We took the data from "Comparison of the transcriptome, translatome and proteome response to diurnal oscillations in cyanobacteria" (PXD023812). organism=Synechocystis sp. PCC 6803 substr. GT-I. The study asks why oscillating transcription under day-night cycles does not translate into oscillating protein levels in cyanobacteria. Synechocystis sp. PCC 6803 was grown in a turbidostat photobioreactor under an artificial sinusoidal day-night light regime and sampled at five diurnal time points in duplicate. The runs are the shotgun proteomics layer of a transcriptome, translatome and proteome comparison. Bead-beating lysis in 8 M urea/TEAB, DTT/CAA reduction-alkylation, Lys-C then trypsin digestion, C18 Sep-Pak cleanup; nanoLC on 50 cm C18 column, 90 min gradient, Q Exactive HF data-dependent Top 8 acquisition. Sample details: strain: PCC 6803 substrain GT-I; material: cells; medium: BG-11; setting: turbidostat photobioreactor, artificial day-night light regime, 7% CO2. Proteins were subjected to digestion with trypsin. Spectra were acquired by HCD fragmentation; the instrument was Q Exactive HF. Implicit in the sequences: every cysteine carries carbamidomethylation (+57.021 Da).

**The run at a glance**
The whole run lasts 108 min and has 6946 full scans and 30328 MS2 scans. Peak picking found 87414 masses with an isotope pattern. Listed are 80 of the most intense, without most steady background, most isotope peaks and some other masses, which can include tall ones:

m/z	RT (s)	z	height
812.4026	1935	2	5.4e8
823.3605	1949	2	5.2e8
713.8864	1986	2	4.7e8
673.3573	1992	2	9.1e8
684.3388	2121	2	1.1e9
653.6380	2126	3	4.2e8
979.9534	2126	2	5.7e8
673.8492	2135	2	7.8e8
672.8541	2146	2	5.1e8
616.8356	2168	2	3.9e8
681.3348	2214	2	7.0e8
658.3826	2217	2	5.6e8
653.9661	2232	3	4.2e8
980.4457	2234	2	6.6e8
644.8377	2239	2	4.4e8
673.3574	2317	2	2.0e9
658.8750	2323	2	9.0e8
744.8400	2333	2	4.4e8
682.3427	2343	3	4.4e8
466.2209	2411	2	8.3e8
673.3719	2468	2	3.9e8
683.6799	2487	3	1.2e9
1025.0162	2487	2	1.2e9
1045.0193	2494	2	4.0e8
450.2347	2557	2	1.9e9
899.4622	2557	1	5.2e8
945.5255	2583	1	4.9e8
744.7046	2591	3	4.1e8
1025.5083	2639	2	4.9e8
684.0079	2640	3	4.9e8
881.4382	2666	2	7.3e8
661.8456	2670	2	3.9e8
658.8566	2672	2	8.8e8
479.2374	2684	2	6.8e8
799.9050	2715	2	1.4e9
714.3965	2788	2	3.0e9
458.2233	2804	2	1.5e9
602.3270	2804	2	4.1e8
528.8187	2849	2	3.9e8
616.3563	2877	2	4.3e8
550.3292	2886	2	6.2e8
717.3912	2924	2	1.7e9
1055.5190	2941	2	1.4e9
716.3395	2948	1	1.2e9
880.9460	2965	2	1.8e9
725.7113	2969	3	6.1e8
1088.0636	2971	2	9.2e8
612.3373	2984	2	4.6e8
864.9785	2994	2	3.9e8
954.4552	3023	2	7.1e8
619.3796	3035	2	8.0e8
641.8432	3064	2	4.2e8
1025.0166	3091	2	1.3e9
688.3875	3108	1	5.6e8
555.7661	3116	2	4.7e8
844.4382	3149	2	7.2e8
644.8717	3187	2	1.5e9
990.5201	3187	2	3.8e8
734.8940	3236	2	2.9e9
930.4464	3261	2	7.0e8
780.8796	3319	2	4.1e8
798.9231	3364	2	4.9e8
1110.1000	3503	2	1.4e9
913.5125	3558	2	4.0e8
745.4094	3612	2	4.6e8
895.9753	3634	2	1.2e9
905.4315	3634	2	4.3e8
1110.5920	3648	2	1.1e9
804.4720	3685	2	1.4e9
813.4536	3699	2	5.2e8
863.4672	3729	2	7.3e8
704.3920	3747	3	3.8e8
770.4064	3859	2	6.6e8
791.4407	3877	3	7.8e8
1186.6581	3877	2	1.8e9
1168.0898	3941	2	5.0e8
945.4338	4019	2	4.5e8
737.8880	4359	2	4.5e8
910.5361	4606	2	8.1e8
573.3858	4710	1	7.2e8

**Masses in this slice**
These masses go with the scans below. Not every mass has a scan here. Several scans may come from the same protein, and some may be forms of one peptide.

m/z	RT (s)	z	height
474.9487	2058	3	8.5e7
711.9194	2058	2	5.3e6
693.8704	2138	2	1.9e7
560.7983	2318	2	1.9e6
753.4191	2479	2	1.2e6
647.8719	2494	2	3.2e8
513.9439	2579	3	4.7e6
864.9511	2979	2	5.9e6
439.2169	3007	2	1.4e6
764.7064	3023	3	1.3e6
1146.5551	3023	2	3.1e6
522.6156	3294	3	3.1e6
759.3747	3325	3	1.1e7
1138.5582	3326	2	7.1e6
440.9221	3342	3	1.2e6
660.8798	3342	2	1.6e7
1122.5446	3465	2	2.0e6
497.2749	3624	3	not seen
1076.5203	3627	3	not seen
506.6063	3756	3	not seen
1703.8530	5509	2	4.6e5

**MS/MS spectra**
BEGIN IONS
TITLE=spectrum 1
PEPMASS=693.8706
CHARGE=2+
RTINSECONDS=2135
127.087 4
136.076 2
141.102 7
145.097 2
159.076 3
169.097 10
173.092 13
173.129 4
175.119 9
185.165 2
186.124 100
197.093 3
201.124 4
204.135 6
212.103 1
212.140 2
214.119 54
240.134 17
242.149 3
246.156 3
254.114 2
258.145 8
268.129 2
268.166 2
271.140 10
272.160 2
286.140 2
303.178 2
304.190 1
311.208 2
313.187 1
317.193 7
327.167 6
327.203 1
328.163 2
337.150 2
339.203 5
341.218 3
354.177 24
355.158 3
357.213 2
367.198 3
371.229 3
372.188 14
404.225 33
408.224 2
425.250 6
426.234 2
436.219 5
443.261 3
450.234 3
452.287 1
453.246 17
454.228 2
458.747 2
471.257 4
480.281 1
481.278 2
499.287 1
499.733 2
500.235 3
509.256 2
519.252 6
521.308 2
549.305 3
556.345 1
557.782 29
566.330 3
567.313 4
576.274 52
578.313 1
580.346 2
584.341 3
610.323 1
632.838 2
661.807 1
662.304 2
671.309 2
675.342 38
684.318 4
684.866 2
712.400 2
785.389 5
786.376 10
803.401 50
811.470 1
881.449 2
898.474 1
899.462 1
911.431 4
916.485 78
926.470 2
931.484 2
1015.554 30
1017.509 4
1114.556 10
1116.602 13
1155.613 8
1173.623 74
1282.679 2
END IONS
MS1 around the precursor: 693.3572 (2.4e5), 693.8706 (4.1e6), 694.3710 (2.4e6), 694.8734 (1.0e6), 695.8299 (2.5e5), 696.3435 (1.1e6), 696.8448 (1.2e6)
Explained peaks: 145.097 -> TA-CO internal, 159.076 -> GT internal, 173.092 -> TA internal, 173.129 -> TV-CO internal, 175.119 -> y1, 186.124 -> a2, 197.093 -> b2-NH3, 201.124 -> TV internal, 214.119 -> b2, 240.134 -> VGT-H2O internal, 242.149 -> LQ internal, 246.156 -> y2, 254.114 -> b3-NH3, 258.145 -> VGT internal, 271.140 -> b3, 341.218 -> VLQ internal, 354.177 -> b4-H2O, 355.158 -> b4-NH3, 357.213 -> VGTV internal, 371.229 -> GTVL internal, 372.188 -> b4, 404.225 -> y4, 443.261 -> a5, 450.234 -> y9-NH3²⁺, 453.246 -> b5-H2O, 454.228 -> b5-NH3, 458.747 -> y9²⁺, 471.257 -> b5, 519.252 -> y5, 556.345 -> a6, 566.330 -> b6-H2O, 567.313 -> b6-NH3, 576.274 -> y6, 578.313 -> y12-H2O²⁺, 584.341 -> b6, 675.342 -> y7, 684.866 -> p-H2O²⁺, 712.400 -> b7, 785.389 -> y8-H2O, 786.376 -> y8-NH3, 803.401 -> y8, 811.470 -> b8, 898.474 -> y9-H2O, 899.462 -> y9-NH3, 916.485 -> y9, 1015.554 -> y10, 1116.602 -> y11, 1155.613 -> y12-H2O, 1173.623 -> y12
Best candidate: NVGTVLQVGDGTAR
Confidence: 0.99
Protein: ATP synthase subunit alpha (atpA, P27179)

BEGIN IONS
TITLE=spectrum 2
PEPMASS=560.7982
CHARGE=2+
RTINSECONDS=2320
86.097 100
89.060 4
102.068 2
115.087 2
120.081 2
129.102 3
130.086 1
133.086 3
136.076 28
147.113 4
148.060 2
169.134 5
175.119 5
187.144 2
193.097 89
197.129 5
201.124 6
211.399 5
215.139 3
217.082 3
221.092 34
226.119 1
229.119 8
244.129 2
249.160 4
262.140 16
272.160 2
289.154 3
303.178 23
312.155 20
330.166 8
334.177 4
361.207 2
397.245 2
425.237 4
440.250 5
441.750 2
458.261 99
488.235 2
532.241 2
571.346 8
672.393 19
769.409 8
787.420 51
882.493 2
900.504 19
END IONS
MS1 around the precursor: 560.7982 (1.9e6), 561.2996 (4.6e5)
Explained peaks: 86.097 -> immonium L/I, 129.102 -> y1-H2O, 130.086 -> y1-NH3, 136.076 -> immonium Y, 147.113 -> y1, 169.134 -> PV-CO internal, 187.144 -> TI-CO internal, 193.097 -> a2, 197.129 -> PV internal, 201.124 -> ID-CO internal, 215.139 -> TI internal, 217.082 -> DT internal, 221.092 -> b2, 229.119 -> ID internal, 244.129 -> y2-H2O, 262.140 -> y2, 312.155 -> PVD internal, 330.166 -> IDT internal, 334.177 -> b3, 361.207 -> y3, 425.237 -> IPVD internal, 440.250 -> y4-H2O, 441.750 -> y8-H2O²⁺, 458.261 -> y4, 532.241 -> b5-H2O, 571.346 -> y5, 672.393 -> y6, 769.409 -> y7-H2O, 787.420 -> y7, 882.493 -> y8-H2O, 900.504 -> y8
Best candidate: GYIDTIPVDK
Confidence: 0.99
Protein: ATP synthase subunit alpha (atpA, P27179)

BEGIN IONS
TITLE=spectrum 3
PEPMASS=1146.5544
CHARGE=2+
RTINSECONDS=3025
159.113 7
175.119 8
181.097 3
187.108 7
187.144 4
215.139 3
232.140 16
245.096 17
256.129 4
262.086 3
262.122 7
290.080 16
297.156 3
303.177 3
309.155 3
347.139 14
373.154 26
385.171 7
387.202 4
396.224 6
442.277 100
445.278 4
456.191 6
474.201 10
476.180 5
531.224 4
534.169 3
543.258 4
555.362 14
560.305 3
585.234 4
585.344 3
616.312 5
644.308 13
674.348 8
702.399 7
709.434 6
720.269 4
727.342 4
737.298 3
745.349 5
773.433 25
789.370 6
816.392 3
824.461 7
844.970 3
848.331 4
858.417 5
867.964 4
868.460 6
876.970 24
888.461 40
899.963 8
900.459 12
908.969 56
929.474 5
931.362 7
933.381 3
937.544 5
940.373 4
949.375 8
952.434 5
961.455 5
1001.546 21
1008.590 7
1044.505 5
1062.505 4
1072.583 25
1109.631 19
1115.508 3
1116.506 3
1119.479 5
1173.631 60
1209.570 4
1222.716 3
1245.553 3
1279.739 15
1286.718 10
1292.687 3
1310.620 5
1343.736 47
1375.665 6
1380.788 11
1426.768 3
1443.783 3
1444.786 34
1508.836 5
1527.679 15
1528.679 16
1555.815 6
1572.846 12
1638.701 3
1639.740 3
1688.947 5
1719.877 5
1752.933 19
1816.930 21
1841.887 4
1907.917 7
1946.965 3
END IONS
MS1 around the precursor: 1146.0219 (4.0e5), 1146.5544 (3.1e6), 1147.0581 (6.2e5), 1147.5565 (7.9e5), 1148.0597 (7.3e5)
Explained peaks: 159.113 -> a2, 175.119 -> y1, 187.108 -> b2, 187.144 -> IT-CO internal, 215.139 -> IT internal, 232.140 -> y2, 245.096 -> PM(+15.99) internal, 262.086 -> CE-CO internal, 290.080 -> CE internal, 347.139 -> b3, 373.154 -> PM(+15.99)Q internal, 442.277 -> y4, 474.201 -> PM(+15.99)QT internal, 476.180 -> b4, 531.224 -> PM(+15.99)QTG internal, 534.169 -> CEPM(+15.99) internal, 555.362 -> y5, 644.308 -> PM(+15.99)QTGI internal, 702.399 -> y6, 709.434 -> y7-CH4SO, 720.269 -> b6, 773.433 -> y7, 824.461 -> y8-CH4SO, 848.331 -> b7, 876.970 -> y17-CH4SO²⁺, 888.461 -> y8, 899.963 -> y17-H2O²⁺, 900.459 -> y17-NH3²⁺, 908.969 -> y17²⁺, 931.362 -> b8-H2O, 937.544 -> y9-CH4SO, 949.375 -> b8, 1001.546 -> y9, 1008.590 -> y10-CH4SO, 1044.505 -> y19-H2O²⁺, 1072.583 -> y10, 1109.631 -> y11-CH4SO, 1119.479 -> b10, 1173.631 -> y11, 1222.716 -> y12-CH4SO, 1279.739 -> y13-CH4SO, 1286.718 -> y12, 1343.736 -> y13, 1380.788 -> y14-CH4SO, 1426.768 -> y14-H2O, 1444.786 -> y14, 1508.836 -> y15-CH4SO, 1555.815 -> y15-NH3, 1572.846 -> y15, 1719.877 -> y16, 1752.933 -> y17-CH4SO, 1816.930 -> y17
Best candidate: SVCEPM(+15.99)QTGITAIDAM(+15.99)IPIGR
Confidence: 0.99
Protein: ATP synthase subunit alpha (atpA, P27179)

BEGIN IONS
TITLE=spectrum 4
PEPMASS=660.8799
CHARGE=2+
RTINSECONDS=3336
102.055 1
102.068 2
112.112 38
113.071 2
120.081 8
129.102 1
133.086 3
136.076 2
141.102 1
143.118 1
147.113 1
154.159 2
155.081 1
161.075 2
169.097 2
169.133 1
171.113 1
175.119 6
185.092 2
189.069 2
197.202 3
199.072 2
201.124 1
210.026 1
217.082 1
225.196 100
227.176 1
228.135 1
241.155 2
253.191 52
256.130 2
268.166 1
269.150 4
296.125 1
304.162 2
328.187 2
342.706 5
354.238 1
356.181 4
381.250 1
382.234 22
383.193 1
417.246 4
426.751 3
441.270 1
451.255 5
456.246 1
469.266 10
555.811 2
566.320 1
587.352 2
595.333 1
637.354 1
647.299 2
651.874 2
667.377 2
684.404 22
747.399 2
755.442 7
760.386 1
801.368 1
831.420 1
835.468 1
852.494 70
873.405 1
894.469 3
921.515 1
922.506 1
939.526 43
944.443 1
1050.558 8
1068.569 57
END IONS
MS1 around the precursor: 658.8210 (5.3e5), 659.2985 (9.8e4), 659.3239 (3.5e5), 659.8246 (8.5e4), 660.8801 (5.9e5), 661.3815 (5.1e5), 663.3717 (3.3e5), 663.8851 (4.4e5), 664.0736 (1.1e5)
Explained peaks: 102.055 -> immonium E, 112.112 -> a1, 141.102 -> PA-CO internal, 143.118 -> GI-CO internal, 155.081 -> PG internal, 169.097 -> PA internal, 171.113 -> GI internal, 175.119 -> y1, 185.092 -> SP internal, 199.072 -> ES-H2O internal, 217.082 -> ES internal, 225.196 -> a2, 227.176 -> II internal, 253.191 -> b2, 256.130 -> SPA internal, 268.166 -> PGI internal, 304.162 -> y2, 342.706 -> y6²⁺, 354.238 -> a3, 381.250 -> PGII internal, 382.234 -> b3, 417.246 -> y3, 426.751 -> y8²⁺, 441.270 -> a4, 451.255 -> b4-H2O, 469.266 -> b4, 566.320 -> b5, 587.352 -> y5, 637.354 -> b6, 651.874 -> p-H2O²⁺, 667.377 -> y6-NH3, 684.404 -> y6, 755.442 -> y7, 835.468 -> y8-NH3, 852.494 -> y8, 921.515 -> y9-H2O, 922.506 -> y9-NH3, 939.526 -> y9, 1050.558 -> y10-H2O, 1068.569 -> y10
Best candidate: (+26.02)-LLESPAPGIIER
Confidence: 0.85
Protein: ATP synthase subunit alpha (atpA, P27179)

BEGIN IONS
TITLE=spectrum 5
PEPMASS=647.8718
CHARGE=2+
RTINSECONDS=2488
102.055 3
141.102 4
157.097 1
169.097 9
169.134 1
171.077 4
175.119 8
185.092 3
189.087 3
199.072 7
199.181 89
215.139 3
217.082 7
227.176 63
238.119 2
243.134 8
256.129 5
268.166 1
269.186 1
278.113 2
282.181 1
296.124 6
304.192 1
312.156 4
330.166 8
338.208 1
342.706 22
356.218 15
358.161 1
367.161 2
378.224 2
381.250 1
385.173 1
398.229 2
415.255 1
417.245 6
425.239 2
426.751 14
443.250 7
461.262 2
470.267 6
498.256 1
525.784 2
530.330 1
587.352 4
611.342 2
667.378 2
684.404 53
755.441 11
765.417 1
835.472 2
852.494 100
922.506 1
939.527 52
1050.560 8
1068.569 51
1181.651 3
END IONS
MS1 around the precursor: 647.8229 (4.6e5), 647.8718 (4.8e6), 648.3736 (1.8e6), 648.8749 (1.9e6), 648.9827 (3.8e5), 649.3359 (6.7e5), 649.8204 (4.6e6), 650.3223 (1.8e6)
Relative to scan 4, this peptide measures about 26.02 Da lighter. Shared peaks include scan 4's y5, y6, y6²⁺, y7, y8, y8²⁺, y9 and y10. Shifted by that mass: scan 4's b2 to 227.176, b3 to 356.218, b4 to 443.250, b6 to 611.342.
Explained peaks: 102.055 -> immonium E, 141.102 -> PA-CO internal, 157.097 -> SP-CO internal, 169.097 -> PA internal, 175.119 -> y1, 185.092 -> SP internal, 189.087 -> ES-CO internal, 199.072 -> ES-H2O internal, 199.181 -> a2, 215.139 -> LE-CO internal, 217.082 -> ES internal, 227.176 -> b2, 238.119 -> SPA-H2O internal, 243.134 -> LE internal, 256.129 -> SPA internal, 268.166 -> PGI internal, 312.156 -> LES-H2O internal, 330.166 -> LES internal, 338.208 -> b3-H2O, 342.706 -> y6²⁺, 356.218 -> b3, 378.224 -> y7²⁺, 381.250 -> PGII internal, 385.173 -> ESPA internal, 415.255 -> a4, 417.245 -> y3, 425.239 -> b4-H2O, 426.751 -> y8²⁺, 443.250 -> b4, 461.262 -> y9-H2O²⁺, 470.267 -> y9²⁺, 525.784 -> y10-H2O²⁺, 530.330 -> y4, 587.352 -> y5, 611.342 -> b6, 667.378 -> y6-NH3, 684.404 -> y6, 755.441 -> y7, 765.417 -> b8, 835.472 -> y8-NH3, 852.494 -> y8, 922.506 -> y9-NH3, 939.527 -> y9, 1050.560 -> y10-H2O, 1068.569 -> y10, 1181.651 -> y11
Best candidate: LLESPAPGIIER
Confidence: 0.99
Protein: ATP synthase subunit alpha (atpA, P27179)

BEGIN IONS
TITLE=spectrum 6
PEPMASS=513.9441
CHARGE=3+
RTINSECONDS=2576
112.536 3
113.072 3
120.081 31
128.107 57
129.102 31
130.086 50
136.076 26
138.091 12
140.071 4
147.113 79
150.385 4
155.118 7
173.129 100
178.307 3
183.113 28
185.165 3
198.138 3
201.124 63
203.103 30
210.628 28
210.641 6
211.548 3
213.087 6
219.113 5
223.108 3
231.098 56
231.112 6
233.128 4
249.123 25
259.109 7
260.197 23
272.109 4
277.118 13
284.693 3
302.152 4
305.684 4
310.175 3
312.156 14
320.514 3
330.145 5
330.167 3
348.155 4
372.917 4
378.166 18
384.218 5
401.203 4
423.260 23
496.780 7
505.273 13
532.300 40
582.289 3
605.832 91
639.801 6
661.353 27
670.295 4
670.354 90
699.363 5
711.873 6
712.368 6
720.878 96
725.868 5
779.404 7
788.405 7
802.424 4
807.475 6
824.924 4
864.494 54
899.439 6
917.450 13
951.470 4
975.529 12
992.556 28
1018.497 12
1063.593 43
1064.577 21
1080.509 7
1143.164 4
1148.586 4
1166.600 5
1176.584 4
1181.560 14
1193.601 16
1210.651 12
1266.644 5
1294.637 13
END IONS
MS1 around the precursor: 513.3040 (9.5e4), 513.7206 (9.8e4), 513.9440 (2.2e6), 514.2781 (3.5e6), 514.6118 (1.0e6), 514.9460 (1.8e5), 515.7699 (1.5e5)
Explained peaks: 120.081 -> immonium F, 129.102 -> y1-H2O, 130.086 -> y1-NH3, 136.076 -> immonium Y, 147.113 -> y1, 173.129 -> a2, 183.113 -> b2-H2O, 201.124 -> b2, 203.103 -> TE-CO internal, 213.087 -> TE-H2O internal, 219.113 -> FA internal, 231.098 -> TE internal, 249.123 -> EF-CO internal, 259.109 -> EF-H2O internal, 260.197 -> y2, 277.118 -> EF internal, 312.156 -> b3-H2O, 330.145 -> EFA-H2O internal, 330.167 -> b3, 348.155 -> EFA internal, 378.166 -> TEF internal, 423.260 -> y3, 496.780 -> y8²⁺, 532.300 -> y9²⁺, 605.832 -> y10²⁺, 661.353 -> y11-H2O²⁺, 670.354 -> y11²⁺, 711.873 -> y12-H2O²⁺, 712.368 -> y12-NH3²⁺, 720.878 -> y12²⁺, 807.475 -> y6, 864.494 -> y7, 975.529 -> y8-NH3, 992.556 -> y8, 1063.593 -> y9, 1210.651 -> y10
Best candidate: VTEFAQGLRDYLK
Confidence: 0.99
Protein: ATP synthase subunit alpha (atpA, P27179)

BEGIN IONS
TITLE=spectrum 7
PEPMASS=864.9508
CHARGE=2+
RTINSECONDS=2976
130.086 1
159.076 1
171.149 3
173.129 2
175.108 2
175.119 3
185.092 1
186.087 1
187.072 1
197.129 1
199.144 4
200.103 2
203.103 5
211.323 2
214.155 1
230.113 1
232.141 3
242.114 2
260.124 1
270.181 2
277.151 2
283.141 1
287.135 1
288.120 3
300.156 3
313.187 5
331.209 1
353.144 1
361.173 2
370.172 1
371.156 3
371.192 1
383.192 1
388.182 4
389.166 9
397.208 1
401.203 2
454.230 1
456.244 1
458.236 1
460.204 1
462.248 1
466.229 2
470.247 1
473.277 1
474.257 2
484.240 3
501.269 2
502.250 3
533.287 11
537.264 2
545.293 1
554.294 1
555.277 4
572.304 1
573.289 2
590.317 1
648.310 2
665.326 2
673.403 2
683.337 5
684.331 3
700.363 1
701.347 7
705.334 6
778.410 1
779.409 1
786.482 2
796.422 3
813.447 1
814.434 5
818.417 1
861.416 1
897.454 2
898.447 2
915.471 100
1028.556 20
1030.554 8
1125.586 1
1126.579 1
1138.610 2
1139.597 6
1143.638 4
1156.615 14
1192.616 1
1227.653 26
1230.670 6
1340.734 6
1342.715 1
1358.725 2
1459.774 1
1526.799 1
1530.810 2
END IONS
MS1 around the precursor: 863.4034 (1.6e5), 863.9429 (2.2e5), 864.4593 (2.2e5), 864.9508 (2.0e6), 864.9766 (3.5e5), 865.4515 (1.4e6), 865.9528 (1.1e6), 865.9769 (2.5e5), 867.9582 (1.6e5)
Explained peaks: 159.076 -> TG internal, 175.108 -> a2, 175.119 -> y1, 185.092 -> b2-H2O, 187.072 -> GQ(+0.98) internal, 200.103 -> AQ internal, 203.103 -> b2, 232.141 -> y2, 242.114 -> b3-H2O, 260.124 -> b3, 288.120 -> TGQ(+0.98) internal, 300.156 -> GQ(+0.98)I internal, 313.187 -> IAQ internal, 331.209 -> y3, 361.173 -> a4, 371.156 -> b4-H2O, 371.192 -> GQ(+0.98)IA internal, 383.192 -> PIGD internal, 389.166 -> b4, 401.203 -> y8-NH3²⁺, 454.230 -> PIGDA internal, 458.236 -> y9²⁺, 462.248 -> y4, 474.257 -> a5, 484.240 -> b5-H2O, 502.250 -> b5, 533.287 -> y5, 545.293 -> a6, 555.277 -> b6-H2O, 573.289 -> b6, 648.310 -> y6, 683.337 -> b7-H2O, 701.347 -> b7, 705.334 -> y7, 796.422 -> b8-H2O, 814.434 -> b8, 818.417 -> y8, 897.454 -> y9-H2O, 898.447 -> y9-NH3, 915.471 -> y9, 1028.556 -> y10, 1138.610 -> y11-H2O, 1139.597 -> y11-NH3, 1156.615 -> y11, 1227.653 -> y12, 1340.734 -> y13, 1526.799 -> y15
Best candidate: TTGQ(+0.98)IAQIPIGDAMVGR
Confidence: 0.99
Protein: ATP synthase subunit alpha (atpA, P27179)

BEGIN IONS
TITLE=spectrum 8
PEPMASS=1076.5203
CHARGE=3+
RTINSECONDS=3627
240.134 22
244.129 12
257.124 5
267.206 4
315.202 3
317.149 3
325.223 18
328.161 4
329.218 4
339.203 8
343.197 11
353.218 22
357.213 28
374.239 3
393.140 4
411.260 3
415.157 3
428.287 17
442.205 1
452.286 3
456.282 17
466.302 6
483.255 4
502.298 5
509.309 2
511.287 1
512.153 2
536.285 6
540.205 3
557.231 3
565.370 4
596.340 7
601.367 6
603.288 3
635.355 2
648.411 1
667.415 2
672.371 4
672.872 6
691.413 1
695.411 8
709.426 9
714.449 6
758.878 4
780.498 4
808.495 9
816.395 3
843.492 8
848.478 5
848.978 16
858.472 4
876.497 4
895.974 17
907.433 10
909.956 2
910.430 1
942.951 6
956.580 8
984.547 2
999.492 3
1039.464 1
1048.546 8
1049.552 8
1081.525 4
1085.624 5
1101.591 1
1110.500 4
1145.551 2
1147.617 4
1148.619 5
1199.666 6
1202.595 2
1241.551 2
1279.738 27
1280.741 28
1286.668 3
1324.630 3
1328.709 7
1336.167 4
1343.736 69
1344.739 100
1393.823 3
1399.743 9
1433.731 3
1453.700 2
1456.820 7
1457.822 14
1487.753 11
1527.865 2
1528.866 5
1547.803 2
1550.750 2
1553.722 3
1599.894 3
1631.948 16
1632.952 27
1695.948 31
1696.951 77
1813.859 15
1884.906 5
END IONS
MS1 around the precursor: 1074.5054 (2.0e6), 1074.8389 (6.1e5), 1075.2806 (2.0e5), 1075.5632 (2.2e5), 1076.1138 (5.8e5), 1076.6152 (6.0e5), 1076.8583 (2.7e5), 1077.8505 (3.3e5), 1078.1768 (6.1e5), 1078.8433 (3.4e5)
Explained peaks: 257.124 -> b3, 328.161 -> b4, 442.205 -> b5, 540.205 -> b6-NH3, 557.231 -> b6, 603.288 -> y10-H2O²⁺, 907.433 -> y16²⁺, 910.430 -> y7, 942.951 -> y17²⁺, 999.492 -> y18²⁺, 1039.464 -> y8, 1110.500 -> y9, 1324.630 -> y11, 1336.167 -> y24²⁺, 1813.859 -> y16, 1884.906 -> y17
Best candidate: AANANDPATLQYLAPYTGATLAEHFMYQGK
Confidence: 0.90
Protein: ATP synthase subunit alpha (atpA, P27179)

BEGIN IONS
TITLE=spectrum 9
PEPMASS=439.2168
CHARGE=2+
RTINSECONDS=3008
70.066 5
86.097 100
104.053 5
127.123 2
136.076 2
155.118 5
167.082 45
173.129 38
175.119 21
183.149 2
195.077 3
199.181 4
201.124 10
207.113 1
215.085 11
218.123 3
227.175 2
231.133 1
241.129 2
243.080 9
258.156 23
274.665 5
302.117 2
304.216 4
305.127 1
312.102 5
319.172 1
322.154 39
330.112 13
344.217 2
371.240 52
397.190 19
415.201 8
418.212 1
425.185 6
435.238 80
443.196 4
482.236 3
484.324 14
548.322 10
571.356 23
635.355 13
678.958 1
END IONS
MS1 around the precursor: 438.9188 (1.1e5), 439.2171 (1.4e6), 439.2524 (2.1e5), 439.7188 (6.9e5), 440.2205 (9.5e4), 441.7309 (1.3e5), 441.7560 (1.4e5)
Explained peaks: 86.097 -> immonium L/I, 104.053 -> immonium M, 173.129 -> SL-CO internal, 175.119 -> y1, 199.181 -> LL-CO internal, 201.124 -> SL internal, 215.085 -> a2, 227.175 -> LL internal, 243.080 -> b2, 258.156 -> y2-CH4SO, 274.665 -> y4²⁺, 302.117 -> a3, 305.127 -> y2-NH3, 312.102 -> b3-H2O, 322.154 -> y2, 330.112 -> b3, 371.240 -> y3-CH4SO, 415.201 -> a4, 418.212 -> y3-NH3, 425.185 -> b4-H2O, 435.238 -> y3, 443.196 -> b4, 484.324 -> y4-CH4SO, 548.322 -> y4, 571.356 -> y5-CH4SO, 635.355 -> y5
Best candidate: (-17.03)-QMSLLM(+15.99)R
Confidence: 0.99
Protein: ATP synthase subunit alpha (atpA, P27179)

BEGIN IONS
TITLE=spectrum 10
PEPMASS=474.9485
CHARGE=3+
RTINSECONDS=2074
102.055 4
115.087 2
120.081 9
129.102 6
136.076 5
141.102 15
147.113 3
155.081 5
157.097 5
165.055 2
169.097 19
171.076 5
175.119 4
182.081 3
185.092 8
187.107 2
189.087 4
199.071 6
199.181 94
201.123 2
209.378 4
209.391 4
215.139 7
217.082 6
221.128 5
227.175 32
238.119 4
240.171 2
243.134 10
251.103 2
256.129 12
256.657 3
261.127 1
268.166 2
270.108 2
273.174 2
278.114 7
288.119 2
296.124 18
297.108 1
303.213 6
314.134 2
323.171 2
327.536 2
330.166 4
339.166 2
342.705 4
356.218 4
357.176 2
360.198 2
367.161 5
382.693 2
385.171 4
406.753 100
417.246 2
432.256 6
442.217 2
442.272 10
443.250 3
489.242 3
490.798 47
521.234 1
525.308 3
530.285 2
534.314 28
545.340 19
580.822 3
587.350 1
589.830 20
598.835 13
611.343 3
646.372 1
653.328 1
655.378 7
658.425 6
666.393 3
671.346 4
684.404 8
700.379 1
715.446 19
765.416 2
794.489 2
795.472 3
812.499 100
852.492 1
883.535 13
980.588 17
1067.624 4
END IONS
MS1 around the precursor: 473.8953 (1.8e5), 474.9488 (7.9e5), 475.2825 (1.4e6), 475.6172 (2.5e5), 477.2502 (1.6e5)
Compared with scan 5, this peptide measures about 128.09 Da heavier. Shared peaks include scan 5's b2, b3, b4, b6 and b8. Moved by the same mass: scan 5's y1 to 303.213 (y2 here), y3 to 545.340 (y4 here), y4 to 658.425 (y5 here), y5 to 715.446 (y6 here), y6 to 812.499 (y7 here).
Explained peaks: 102.055 -> immonium E, 129.102 -> y1-H2O, 141.102 -> PA-CO internal, 147.113 -> y1, 155.081 -> PG internal, 157.097 -> SP-CO internal, 169.097 -> PA internal, 185.092 -> SP internal, 189.087 -> ES-CO internal, 199.071 -> ES-H2O internal, 199.181 -> a2, 215.139 -> LE-CO internal, 217.082 -> ES internal, 227.175 -> b2, 238.119 -> SPA-H2O internal, 243.134 -> LE internal, 256.129 -> SPA internal, 268.166 -> PGI internal, 273.174 -> y4²⁺, 296.124 -> ESP-H2O internal, 303.213 -> y2, 314.134 -> ESP internal, 323.171 -> PAPG internal, 330.166 -> LES internal, 356.218 -> b3, 385.171 -> ESPA internal, 406.753 -> y7²⁺, 432.256 -> y3, 442.272 -> y8²⁺, 443.250 -> b4, 490.798 -> y9²⁺, 525.308 -> y10-H2O²⁺, 534.314 -> y10²⁺, 545.340 -> y4, 589.830 -> y11-H2O²⁺, 598.835 -> y11²⁺, 611.343 -> b6, 646.372 -> y12-H2O²⁺, 655.378 -> y12²⁺, 658.425 -> y5, 666.393 -> PGIIER internal, 715.446 -> y6, 765.416 -> b8, 794.489 -> y7-H2O, 795.472 -> y7-NH3, 812.499 -> y7, 883.535 -> y8, 980.588 -> y9, 1067.624 -> y10
Best candidate: LLESPAPGIIERK
Confidence: 0.99
Protein: ATP synthase subunit alpha (atpA, P27179)

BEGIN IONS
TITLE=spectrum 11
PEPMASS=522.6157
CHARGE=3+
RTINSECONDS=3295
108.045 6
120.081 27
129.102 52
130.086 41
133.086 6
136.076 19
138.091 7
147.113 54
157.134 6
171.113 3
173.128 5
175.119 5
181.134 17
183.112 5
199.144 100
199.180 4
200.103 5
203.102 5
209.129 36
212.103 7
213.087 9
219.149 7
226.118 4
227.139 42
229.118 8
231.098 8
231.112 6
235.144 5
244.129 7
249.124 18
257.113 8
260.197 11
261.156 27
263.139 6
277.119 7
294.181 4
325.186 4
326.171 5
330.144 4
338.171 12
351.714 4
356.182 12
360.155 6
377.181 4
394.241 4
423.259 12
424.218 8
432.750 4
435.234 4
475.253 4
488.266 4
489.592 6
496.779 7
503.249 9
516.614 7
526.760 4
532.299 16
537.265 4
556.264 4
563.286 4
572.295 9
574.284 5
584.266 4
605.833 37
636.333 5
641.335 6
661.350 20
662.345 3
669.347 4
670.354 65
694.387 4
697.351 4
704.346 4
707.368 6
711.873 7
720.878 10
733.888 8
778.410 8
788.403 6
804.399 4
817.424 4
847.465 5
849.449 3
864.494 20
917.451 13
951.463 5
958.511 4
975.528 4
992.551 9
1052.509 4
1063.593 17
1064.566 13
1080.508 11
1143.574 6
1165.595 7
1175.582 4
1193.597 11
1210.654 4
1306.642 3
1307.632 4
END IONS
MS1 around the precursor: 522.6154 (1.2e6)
Compared with scan 6, this peptide measures about 26.01 Da heavier. Shared peaks include that scan's y8, y8²⁺, y9, y9²⁺, y10, y10²⁺, y11²⁺ and y12²⁺. Moved by the same mass: that scan's b2 to 227.139, b3 to 356.182.
Explained peaks: 120.081 -> immonium F, 129.102 -> y1-H2O, 130.086 -> y1-NH3, 136.076 -> immonium Y, 147.113 -> y1, 171.113 -> GL internal, 199.144 -> a2, 200.103 -> AQ internal, 203.102 -> TE-CO internal, 209.129 -> b2-H2O, 213.087 -> TE-H2O internal, 227.139 -> b2, 231.098 -> TE internal, 249.124 -> EF-CO internal, 260.197 -> y2, 277.119 -> EF internal, 338.171 -> b3-H2O, 356.182 -> b3, 423.259 -> y3, 432.750 -> y7²⁺, 475.253 -> a4, 488.266 -> y8-NH3²⁺, 496.779 -> y8²⁺, 503.249 -> b4, 516.614 -> p-H2O³⁺, 532.299 -> y9²⁺, 563.286 -> b10-H2O²⁺, 572.295 -> b10²⁺, 574.284 -> b5, 605.833 -> y10²⁺, 661.350 -> y11-H2O²⁺, 670.354 -> y11²⁺, 694.387 -> y5, 711.873 -> y12-H2O²⁺, 720.878 -> y12²⁺, 847.465 -> y7-NH3, 864.494 -> y7, 975.528 -> y8-NH3, 992.551 -> y8, 1063.593 -> y9, 1143.574 -> b10, 1210.654 -> y10, 1306.642 -> b11
Best candidate: (+26.02)-VTEFAQGLRDYLK
Confidence: 0.85
Protein: ATP synthase subunit alpha (atpA, P27179)

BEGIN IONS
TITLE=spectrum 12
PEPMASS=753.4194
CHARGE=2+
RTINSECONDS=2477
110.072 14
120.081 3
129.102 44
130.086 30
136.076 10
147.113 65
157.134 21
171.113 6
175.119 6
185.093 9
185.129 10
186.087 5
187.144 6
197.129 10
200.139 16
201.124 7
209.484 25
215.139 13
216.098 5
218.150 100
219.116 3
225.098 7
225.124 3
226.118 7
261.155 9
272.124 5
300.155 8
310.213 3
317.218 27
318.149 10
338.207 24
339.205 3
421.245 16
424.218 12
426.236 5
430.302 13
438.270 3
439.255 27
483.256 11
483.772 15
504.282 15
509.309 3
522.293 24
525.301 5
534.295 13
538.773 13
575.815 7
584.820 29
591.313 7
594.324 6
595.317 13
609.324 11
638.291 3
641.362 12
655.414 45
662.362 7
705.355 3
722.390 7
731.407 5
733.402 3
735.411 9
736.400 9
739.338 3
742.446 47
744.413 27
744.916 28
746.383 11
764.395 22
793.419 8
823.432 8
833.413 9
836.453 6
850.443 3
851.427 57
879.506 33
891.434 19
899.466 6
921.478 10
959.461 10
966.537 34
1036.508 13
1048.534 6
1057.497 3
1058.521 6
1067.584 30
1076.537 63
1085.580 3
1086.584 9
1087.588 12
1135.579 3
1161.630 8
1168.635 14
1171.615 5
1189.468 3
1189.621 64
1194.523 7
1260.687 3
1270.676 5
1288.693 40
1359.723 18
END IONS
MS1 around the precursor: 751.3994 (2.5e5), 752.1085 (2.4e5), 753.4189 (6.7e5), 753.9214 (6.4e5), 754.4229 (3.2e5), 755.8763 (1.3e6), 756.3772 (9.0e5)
Explained peaks: 110.072 -> immonium H, 129.102 -> y1-H2O, 130.086 -> y1-NH3, 147.113 -> y1, 171.113 -> VA internal, 185.093 -> SP internal, 187.144 -> LT-CO internal, 197.129 -> a2, 200.139 -> y2-H2O, 201.124 -> y2-NH3, 215.139 -> LT internal, 218.150 -> y2, 225.098 -> SH internal, 225.124 -> b2, 226.118 -> PQ internal, 310.213 -> a3, 317.218 -> y3, 338.207 -> b3, 339.205 -> PQL internal, 421.245 -> b4-H2O, 426.236 -> SPQL internal, 430.302 -> y4, 438.270 -> PQLV internal, 439.255 -> b4, 483.772 -> y9²⁺, 509.309 -> PQLVA internal, 522.293 -> b5-H2O, 534.295 -> y10²⁺, 538.773 -> b10²⁺, 575.815 -> y11-H2O²⁺, 584.820 -> y11²⁺, 595.317 -> b11²⁺, 609.324 -> b6-H2O, 641.362 -> y12²⁺, 655.414 -> y6, 736.400 -> a7, 742.446 -> y7, 744.413 -> p-H2O²⁺, 744.916 -> p-H2O²⁺ M+1, 746.383 -> b7-H2O, 764.395 -> b7, 823.432 -> a8, 833.413 -> b8-H2O, 851.427 -> b8, 879.506 -> y8, 966.537 -> y9, 1058.521 -> b10-H2O, 1067.584 -> y10, 1076.537 -> b10, 1161.630 -> a11, 1168.635 -> y11, 1171.615 -> b11-H2O, 1189.621 -> b11, 1260.687 -> a12, 1270.676 -> b12-H2O, 1288.693 -> b12, 1359.723 -> b13
Best candidate: (-17.03)-QLLTTSHSPQLVAK
Confidence: 0.99
Protein: Slr0723 protein (slr0723, P72668)

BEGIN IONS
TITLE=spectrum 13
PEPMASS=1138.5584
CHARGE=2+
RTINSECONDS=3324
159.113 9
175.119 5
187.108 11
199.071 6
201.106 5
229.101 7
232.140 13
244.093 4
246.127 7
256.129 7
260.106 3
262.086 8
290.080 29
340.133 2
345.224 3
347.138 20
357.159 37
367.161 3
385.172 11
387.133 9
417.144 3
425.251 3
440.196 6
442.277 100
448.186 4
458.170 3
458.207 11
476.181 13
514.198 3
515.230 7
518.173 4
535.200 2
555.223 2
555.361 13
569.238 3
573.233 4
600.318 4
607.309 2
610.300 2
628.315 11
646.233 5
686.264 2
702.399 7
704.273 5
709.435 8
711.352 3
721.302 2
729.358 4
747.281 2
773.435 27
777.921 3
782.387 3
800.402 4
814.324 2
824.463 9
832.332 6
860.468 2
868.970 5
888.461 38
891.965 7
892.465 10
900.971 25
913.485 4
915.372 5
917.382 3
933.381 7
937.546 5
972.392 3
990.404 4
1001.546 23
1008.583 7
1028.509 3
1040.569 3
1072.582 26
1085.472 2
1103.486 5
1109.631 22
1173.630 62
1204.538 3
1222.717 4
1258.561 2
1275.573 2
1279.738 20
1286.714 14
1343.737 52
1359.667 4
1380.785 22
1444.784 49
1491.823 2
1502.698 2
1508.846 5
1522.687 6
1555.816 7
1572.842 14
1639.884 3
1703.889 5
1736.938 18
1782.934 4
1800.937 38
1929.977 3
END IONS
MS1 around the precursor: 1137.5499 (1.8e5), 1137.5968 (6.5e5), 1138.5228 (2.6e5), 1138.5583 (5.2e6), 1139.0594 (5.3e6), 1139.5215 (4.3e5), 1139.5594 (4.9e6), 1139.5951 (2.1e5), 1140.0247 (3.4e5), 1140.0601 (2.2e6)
Relative to scan 3, this peptide measures about 15.99 Da lighter. The peaks in common include that scan's y8, y9, y10, y11, y12, y13, y14 and y15. Moved by the same mass: scan 3's b6 to 704.273, b7 to 832.332, b8 to 933.381, b10 to 1103.486, y16 to 1703.889.
Explained peaks: 159.113 -> a2, 175.119 -> y1, 187.108 -> b2, 201.106 -> PM-CO internal, 229.101 -> PM internal, 232.140 -> y2, 260.106 -> VC internal, 262.086 -> CE-CO internal, 290.080 -> CE internal, 345.224 -> y3, 347.138 -> b3, 357.159 -> PMQ internal, 387.133 -> CEP internal, 425.251 -> y4-NH3, 442.277 -> y4, 448.186 -> a4, 458.170 -> b4-H2O, 458.207 -> PMQT internal, 476.181 -> b4, 515.230 -> PMQTG internal, 518.173 -> CEPM internal, 555.223 -> b5-H2O, 555.361 -> y5, 573.233 -> b5, 628.315 -> PMQTGI internal, 686.264 -> b6-H2O, 702.399 -> y6, 704.273 -> b6, 709.435 -> y7-CH4SO, 773.435 -> y7, 777.921 -> y15-H2O²⁺, 814.324 -> b7-H2O, 824.463 -> y8-CH4SO, 832.332 -> b7, 868.970 -> y17-CH4SO²⁺, 888.461 -> y8, 891.965 -> y17-H2O²⁺, 892.465 -> y17-NH3²⁺, 900.971 -> y17²⁺, 915.372 -> b8-H2O, 933.381 -> b8, 937.546 -> y9-CH4SO, 972.392 -> b9-H2O, 990.404 -> b9, 1001.546 -> y9, 1008.583 -> y10-CH4SO, 1072.582 -> y10, 1085.472 -> b10-H2O, 1103.486 -> b10, 1109.631 -> y11-CH4SO, 1173.630 -> y11, 1204.538 -> b11, 1222.717 -> y12-CH4SO, 1275.573 -> b12, 1279.738 -> y13-CH4SO, 1286.714 -> y12, 1343.737 -> y13, 1380.785 -> y14-CH4SO, 1444.784 -> y14, 1508.846 -> y15-CH4SO, 1555.816 -> y15-NH3, 1572.842 -> y15, 1639.884 -> y16-CH4SO, 1703.889 -> y16, 1736.938 -> y17-CH4SO, 1782.934 -> y17-H2O, 1800.937 -> y17, 1929.977 -> y18
Best candidate: SVCEPMQTGITAIDAM(+15.99)IPIGR
Confidence: 0.99
Protein: ATP synthase subunit alpha (atpA, P27179)

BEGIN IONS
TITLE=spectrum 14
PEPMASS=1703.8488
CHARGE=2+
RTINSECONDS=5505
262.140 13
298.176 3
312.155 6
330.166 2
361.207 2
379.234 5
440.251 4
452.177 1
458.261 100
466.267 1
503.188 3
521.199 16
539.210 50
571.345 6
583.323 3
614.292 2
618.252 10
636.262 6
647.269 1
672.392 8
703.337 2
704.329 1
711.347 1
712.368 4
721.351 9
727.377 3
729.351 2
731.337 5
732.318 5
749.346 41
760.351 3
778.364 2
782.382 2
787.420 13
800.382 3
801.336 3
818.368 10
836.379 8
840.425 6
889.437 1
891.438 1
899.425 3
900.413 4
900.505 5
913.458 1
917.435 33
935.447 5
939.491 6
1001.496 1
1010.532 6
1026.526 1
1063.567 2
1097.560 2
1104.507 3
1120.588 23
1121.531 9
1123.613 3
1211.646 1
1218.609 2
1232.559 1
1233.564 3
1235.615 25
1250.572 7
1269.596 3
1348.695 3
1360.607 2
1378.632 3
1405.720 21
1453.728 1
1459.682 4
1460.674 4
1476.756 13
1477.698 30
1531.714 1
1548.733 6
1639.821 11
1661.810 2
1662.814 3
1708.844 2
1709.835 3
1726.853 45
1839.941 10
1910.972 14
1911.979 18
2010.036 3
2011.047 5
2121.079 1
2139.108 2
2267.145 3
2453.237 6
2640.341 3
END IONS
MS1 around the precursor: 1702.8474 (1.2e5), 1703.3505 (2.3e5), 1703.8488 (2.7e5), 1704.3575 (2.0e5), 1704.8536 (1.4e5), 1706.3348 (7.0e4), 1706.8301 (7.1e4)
Explained peaks: 262.140 -> y2, 298.176 -> SPL internal, 312.155 -> PVD internal, 330.166 -> IDT internal, 361.207 -> y3, 440.251 -> y4-H2O, 452.177 -> b4-NH3, 458.261 -> y4, 539.210 -> b5-NH3, 571.345 -> y5, 583.323 -> PLSVW internal, 636.262 -> b6-NH3, 672.392 -> y6, 712.368 -> PLSVWE internal, 749.346 -> b7-NH3, 787.420 -> y7, 836.379 -> b8-NH3, 900.505 -> y8, 935.447 -> b9-NH3, 1063.567 -> y9, 1120.588 -> y10, 1121.531 -> b10-NH3, 1235.615 -> y11, 1250.572 -> b11-NH3, 1348.695 -> y12, 1378.632 -> b12-NH3, 1405.720 -> y13, 1476.756 -> y14, 1477.698 -> b13-NH3, 1548.733 -> b14-NH3, 1639.821 -> y15, 1661.810 -> b15-NH3, 1662.814 -> b15-NH3 M+1, 1708.844 -> y16-H2O, 1709.835 -> y16-NH3, 1726.853 -> y16, 1839.941 -> y17, 1910.972 -> y18, 1911.979 -> y18 M+1, 2010.036 -> y19, 2011.047 -> y19 M+1, 2121.079 -> y20-NH3, 2267.145 -> y21, 2453.237 -> y22
Best candidate: QPENSPLSVWEQVAISYAGLN(+0.98)GYIDTIPVDK picked at isotope +2
Confidence: 0.90
Protein: ATP synthase subunit alpha (atpA, P27179)

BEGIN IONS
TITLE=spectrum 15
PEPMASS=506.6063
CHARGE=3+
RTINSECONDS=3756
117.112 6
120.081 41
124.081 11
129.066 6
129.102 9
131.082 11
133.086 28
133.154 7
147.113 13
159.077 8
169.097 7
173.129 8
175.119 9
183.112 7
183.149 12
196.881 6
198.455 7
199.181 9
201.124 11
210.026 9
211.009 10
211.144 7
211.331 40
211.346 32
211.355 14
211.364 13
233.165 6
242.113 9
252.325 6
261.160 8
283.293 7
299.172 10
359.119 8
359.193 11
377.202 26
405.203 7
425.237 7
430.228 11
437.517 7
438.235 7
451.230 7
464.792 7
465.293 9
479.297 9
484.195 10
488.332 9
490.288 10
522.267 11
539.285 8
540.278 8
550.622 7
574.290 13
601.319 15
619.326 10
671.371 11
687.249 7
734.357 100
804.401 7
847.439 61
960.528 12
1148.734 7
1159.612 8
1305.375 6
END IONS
Explained peaks: 129.102 -> y1-H2O, 131.082 -> a2, 147.113 -> y1, 159.077 -> b2, 242.113 -> b3-H2O, 299.172 -> VAQ internal, 359.193 -> b4, 377.202 -> y3, 430.228 -> b5, 490.288 -> y4, 540.278 -> b6-H2O, 601.319 -> y5-H2O, 619.326 -> y5, 671.371 -> b7, 734.357 -> y6, 847.439 -> y7, 960.528 -> y8, 1159.612 -> y10
Best candidate: ASTVAQIIDT(+27.99)LTEK
Confidence: 0.90
Protein: ATP synthase subunit alpha (atpA, P27179)

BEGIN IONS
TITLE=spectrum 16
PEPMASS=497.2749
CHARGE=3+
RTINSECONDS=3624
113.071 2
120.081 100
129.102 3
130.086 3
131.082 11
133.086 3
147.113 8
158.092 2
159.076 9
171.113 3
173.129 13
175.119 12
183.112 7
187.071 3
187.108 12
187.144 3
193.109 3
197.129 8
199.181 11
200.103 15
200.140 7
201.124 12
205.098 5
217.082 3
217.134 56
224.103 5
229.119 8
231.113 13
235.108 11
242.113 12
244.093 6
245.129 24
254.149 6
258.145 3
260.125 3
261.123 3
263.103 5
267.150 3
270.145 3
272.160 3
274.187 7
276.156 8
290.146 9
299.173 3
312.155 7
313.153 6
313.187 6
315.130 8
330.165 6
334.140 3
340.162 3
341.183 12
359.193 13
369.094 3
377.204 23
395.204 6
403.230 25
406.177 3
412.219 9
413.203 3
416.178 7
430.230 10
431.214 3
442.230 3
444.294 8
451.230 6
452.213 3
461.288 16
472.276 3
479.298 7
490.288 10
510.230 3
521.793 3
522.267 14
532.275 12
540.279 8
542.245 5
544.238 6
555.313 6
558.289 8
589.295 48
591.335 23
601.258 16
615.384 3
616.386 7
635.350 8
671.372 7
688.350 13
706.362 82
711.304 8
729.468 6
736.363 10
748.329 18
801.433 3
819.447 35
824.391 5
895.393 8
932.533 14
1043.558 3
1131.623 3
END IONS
Relative to scan 15, this peptide measures about 27.99 Da lighter. Shared peaks include that scan's b2, b4, b5, b7, y1, y3 and y4. Shifted by that mass: that scan's y5 to 591.335, y6 to 706.362, y7 to 819.447, y8 to 932.533, y10 to 1131.623.
Explained peaks: 129.102 -> y1-H2O, 130.086 -> y1-NH3, 131.082 -> a2, 147.113 -> y1, 159.076 -> b2, 242.113 -> b3-H2O, 254.149 -> TVA-H2O internal, 258.145 -> y2-H2O, 260.125 -> b3, 272.160 -> TVA internal, 276.156 -> y2, 299.173 -> VAQ internal, 312.155 -> IDT-H2O internal, 313.187 -> AQI internal, 330.165 -> IDT internal, 341.183 -> b4-H2O, 359.193 -> b4, 377.204 -> y3, 412.219 -> b5-H2O, 430.230 -> b5, 431.214 -> DTLT internal, 472.276 -> y4-H2O, 490.288 -> y4, 521.793 -> y9-H2O²⁺, 540.279 -> b6-H2O, 558.289 -> b6, 591.335 -> y5, 671.372 -> b7, 688.350 -> y6-H2O, 706.362 -> y6, 801.433 -> y7-H2O, 819.447 -> y7, 932.533 -> y8, 1043.558 -> y9-NH3, 1131.623 -> y10
Best candidate: ASTVAQIIDTLTEK
Confidence: 0.99
Protein: ATP synthase subunit alpha (atpA, P27179)

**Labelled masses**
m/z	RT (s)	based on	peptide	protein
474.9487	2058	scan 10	LLESPAPGIIERK	atpA
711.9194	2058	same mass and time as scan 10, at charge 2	LLESPAPGIIERK	atpA
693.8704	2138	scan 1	NVGTVLQVGDGTAR	atpA
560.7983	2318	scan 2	GYIDTIPVDK	atpA
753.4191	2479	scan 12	(-17.03)-QLLTTSHSPQLVAK	Slr0723 protein (P72668)
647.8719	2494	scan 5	LLESPAPGIIER	atpA
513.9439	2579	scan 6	VTEFAQGLRDYLK	atpA
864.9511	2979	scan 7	TTGQ(+0.98)IAQIPIGDAMVGR	atpA
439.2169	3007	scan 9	(-17.03)-QMSLLM(+15.99)R	atpA
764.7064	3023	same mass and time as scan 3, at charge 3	SVCEPM(+15.99)QTGITAIDAM(+15.99)IPIGR	atpA
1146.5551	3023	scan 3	SVCEPM(+15.99)QTGITAIDAM(+15.99)IPIGR	atpA
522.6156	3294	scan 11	(+26.02)-VTEFAQGLRDYLK	atpA
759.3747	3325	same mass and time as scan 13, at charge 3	SVCEPMQTGITAIDAM(+15.99)IPIGR	atpA
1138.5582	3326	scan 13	SVCEPMQTGITAIDAM(+15.99)IPIGR	atpA
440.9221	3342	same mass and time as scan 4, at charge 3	(+26.02)-LLESPAPGIIER	atpA
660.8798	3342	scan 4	(+26.02)-LLESPAPGIIER	atpA
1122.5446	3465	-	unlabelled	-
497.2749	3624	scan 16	ASTVAQIIDTLTEK	atpA
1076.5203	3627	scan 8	AANANDPATLQYLAPYTGATLAEHFMYQGK	atpA
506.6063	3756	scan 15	ASTVAQIIDT(+27.99)LTEK	atpA
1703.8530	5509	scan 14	QPENSPLSVWEQVAISYAGLN(+0.98)GYIDTIPVDK picked at isotope +2	atpA

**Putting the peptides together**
- Scans 1, 2, 3, 4, 5, 6, 7, 8, 9, 10, 11, 13, 14, 15 and 16: 11 peptides of ATP synthase subunit alpha (atpA, P27179). These scans cover residues 28-41, 91-107, 129-162, 203-216, 226-255, 273-279 and 423-466 of its 503 residues.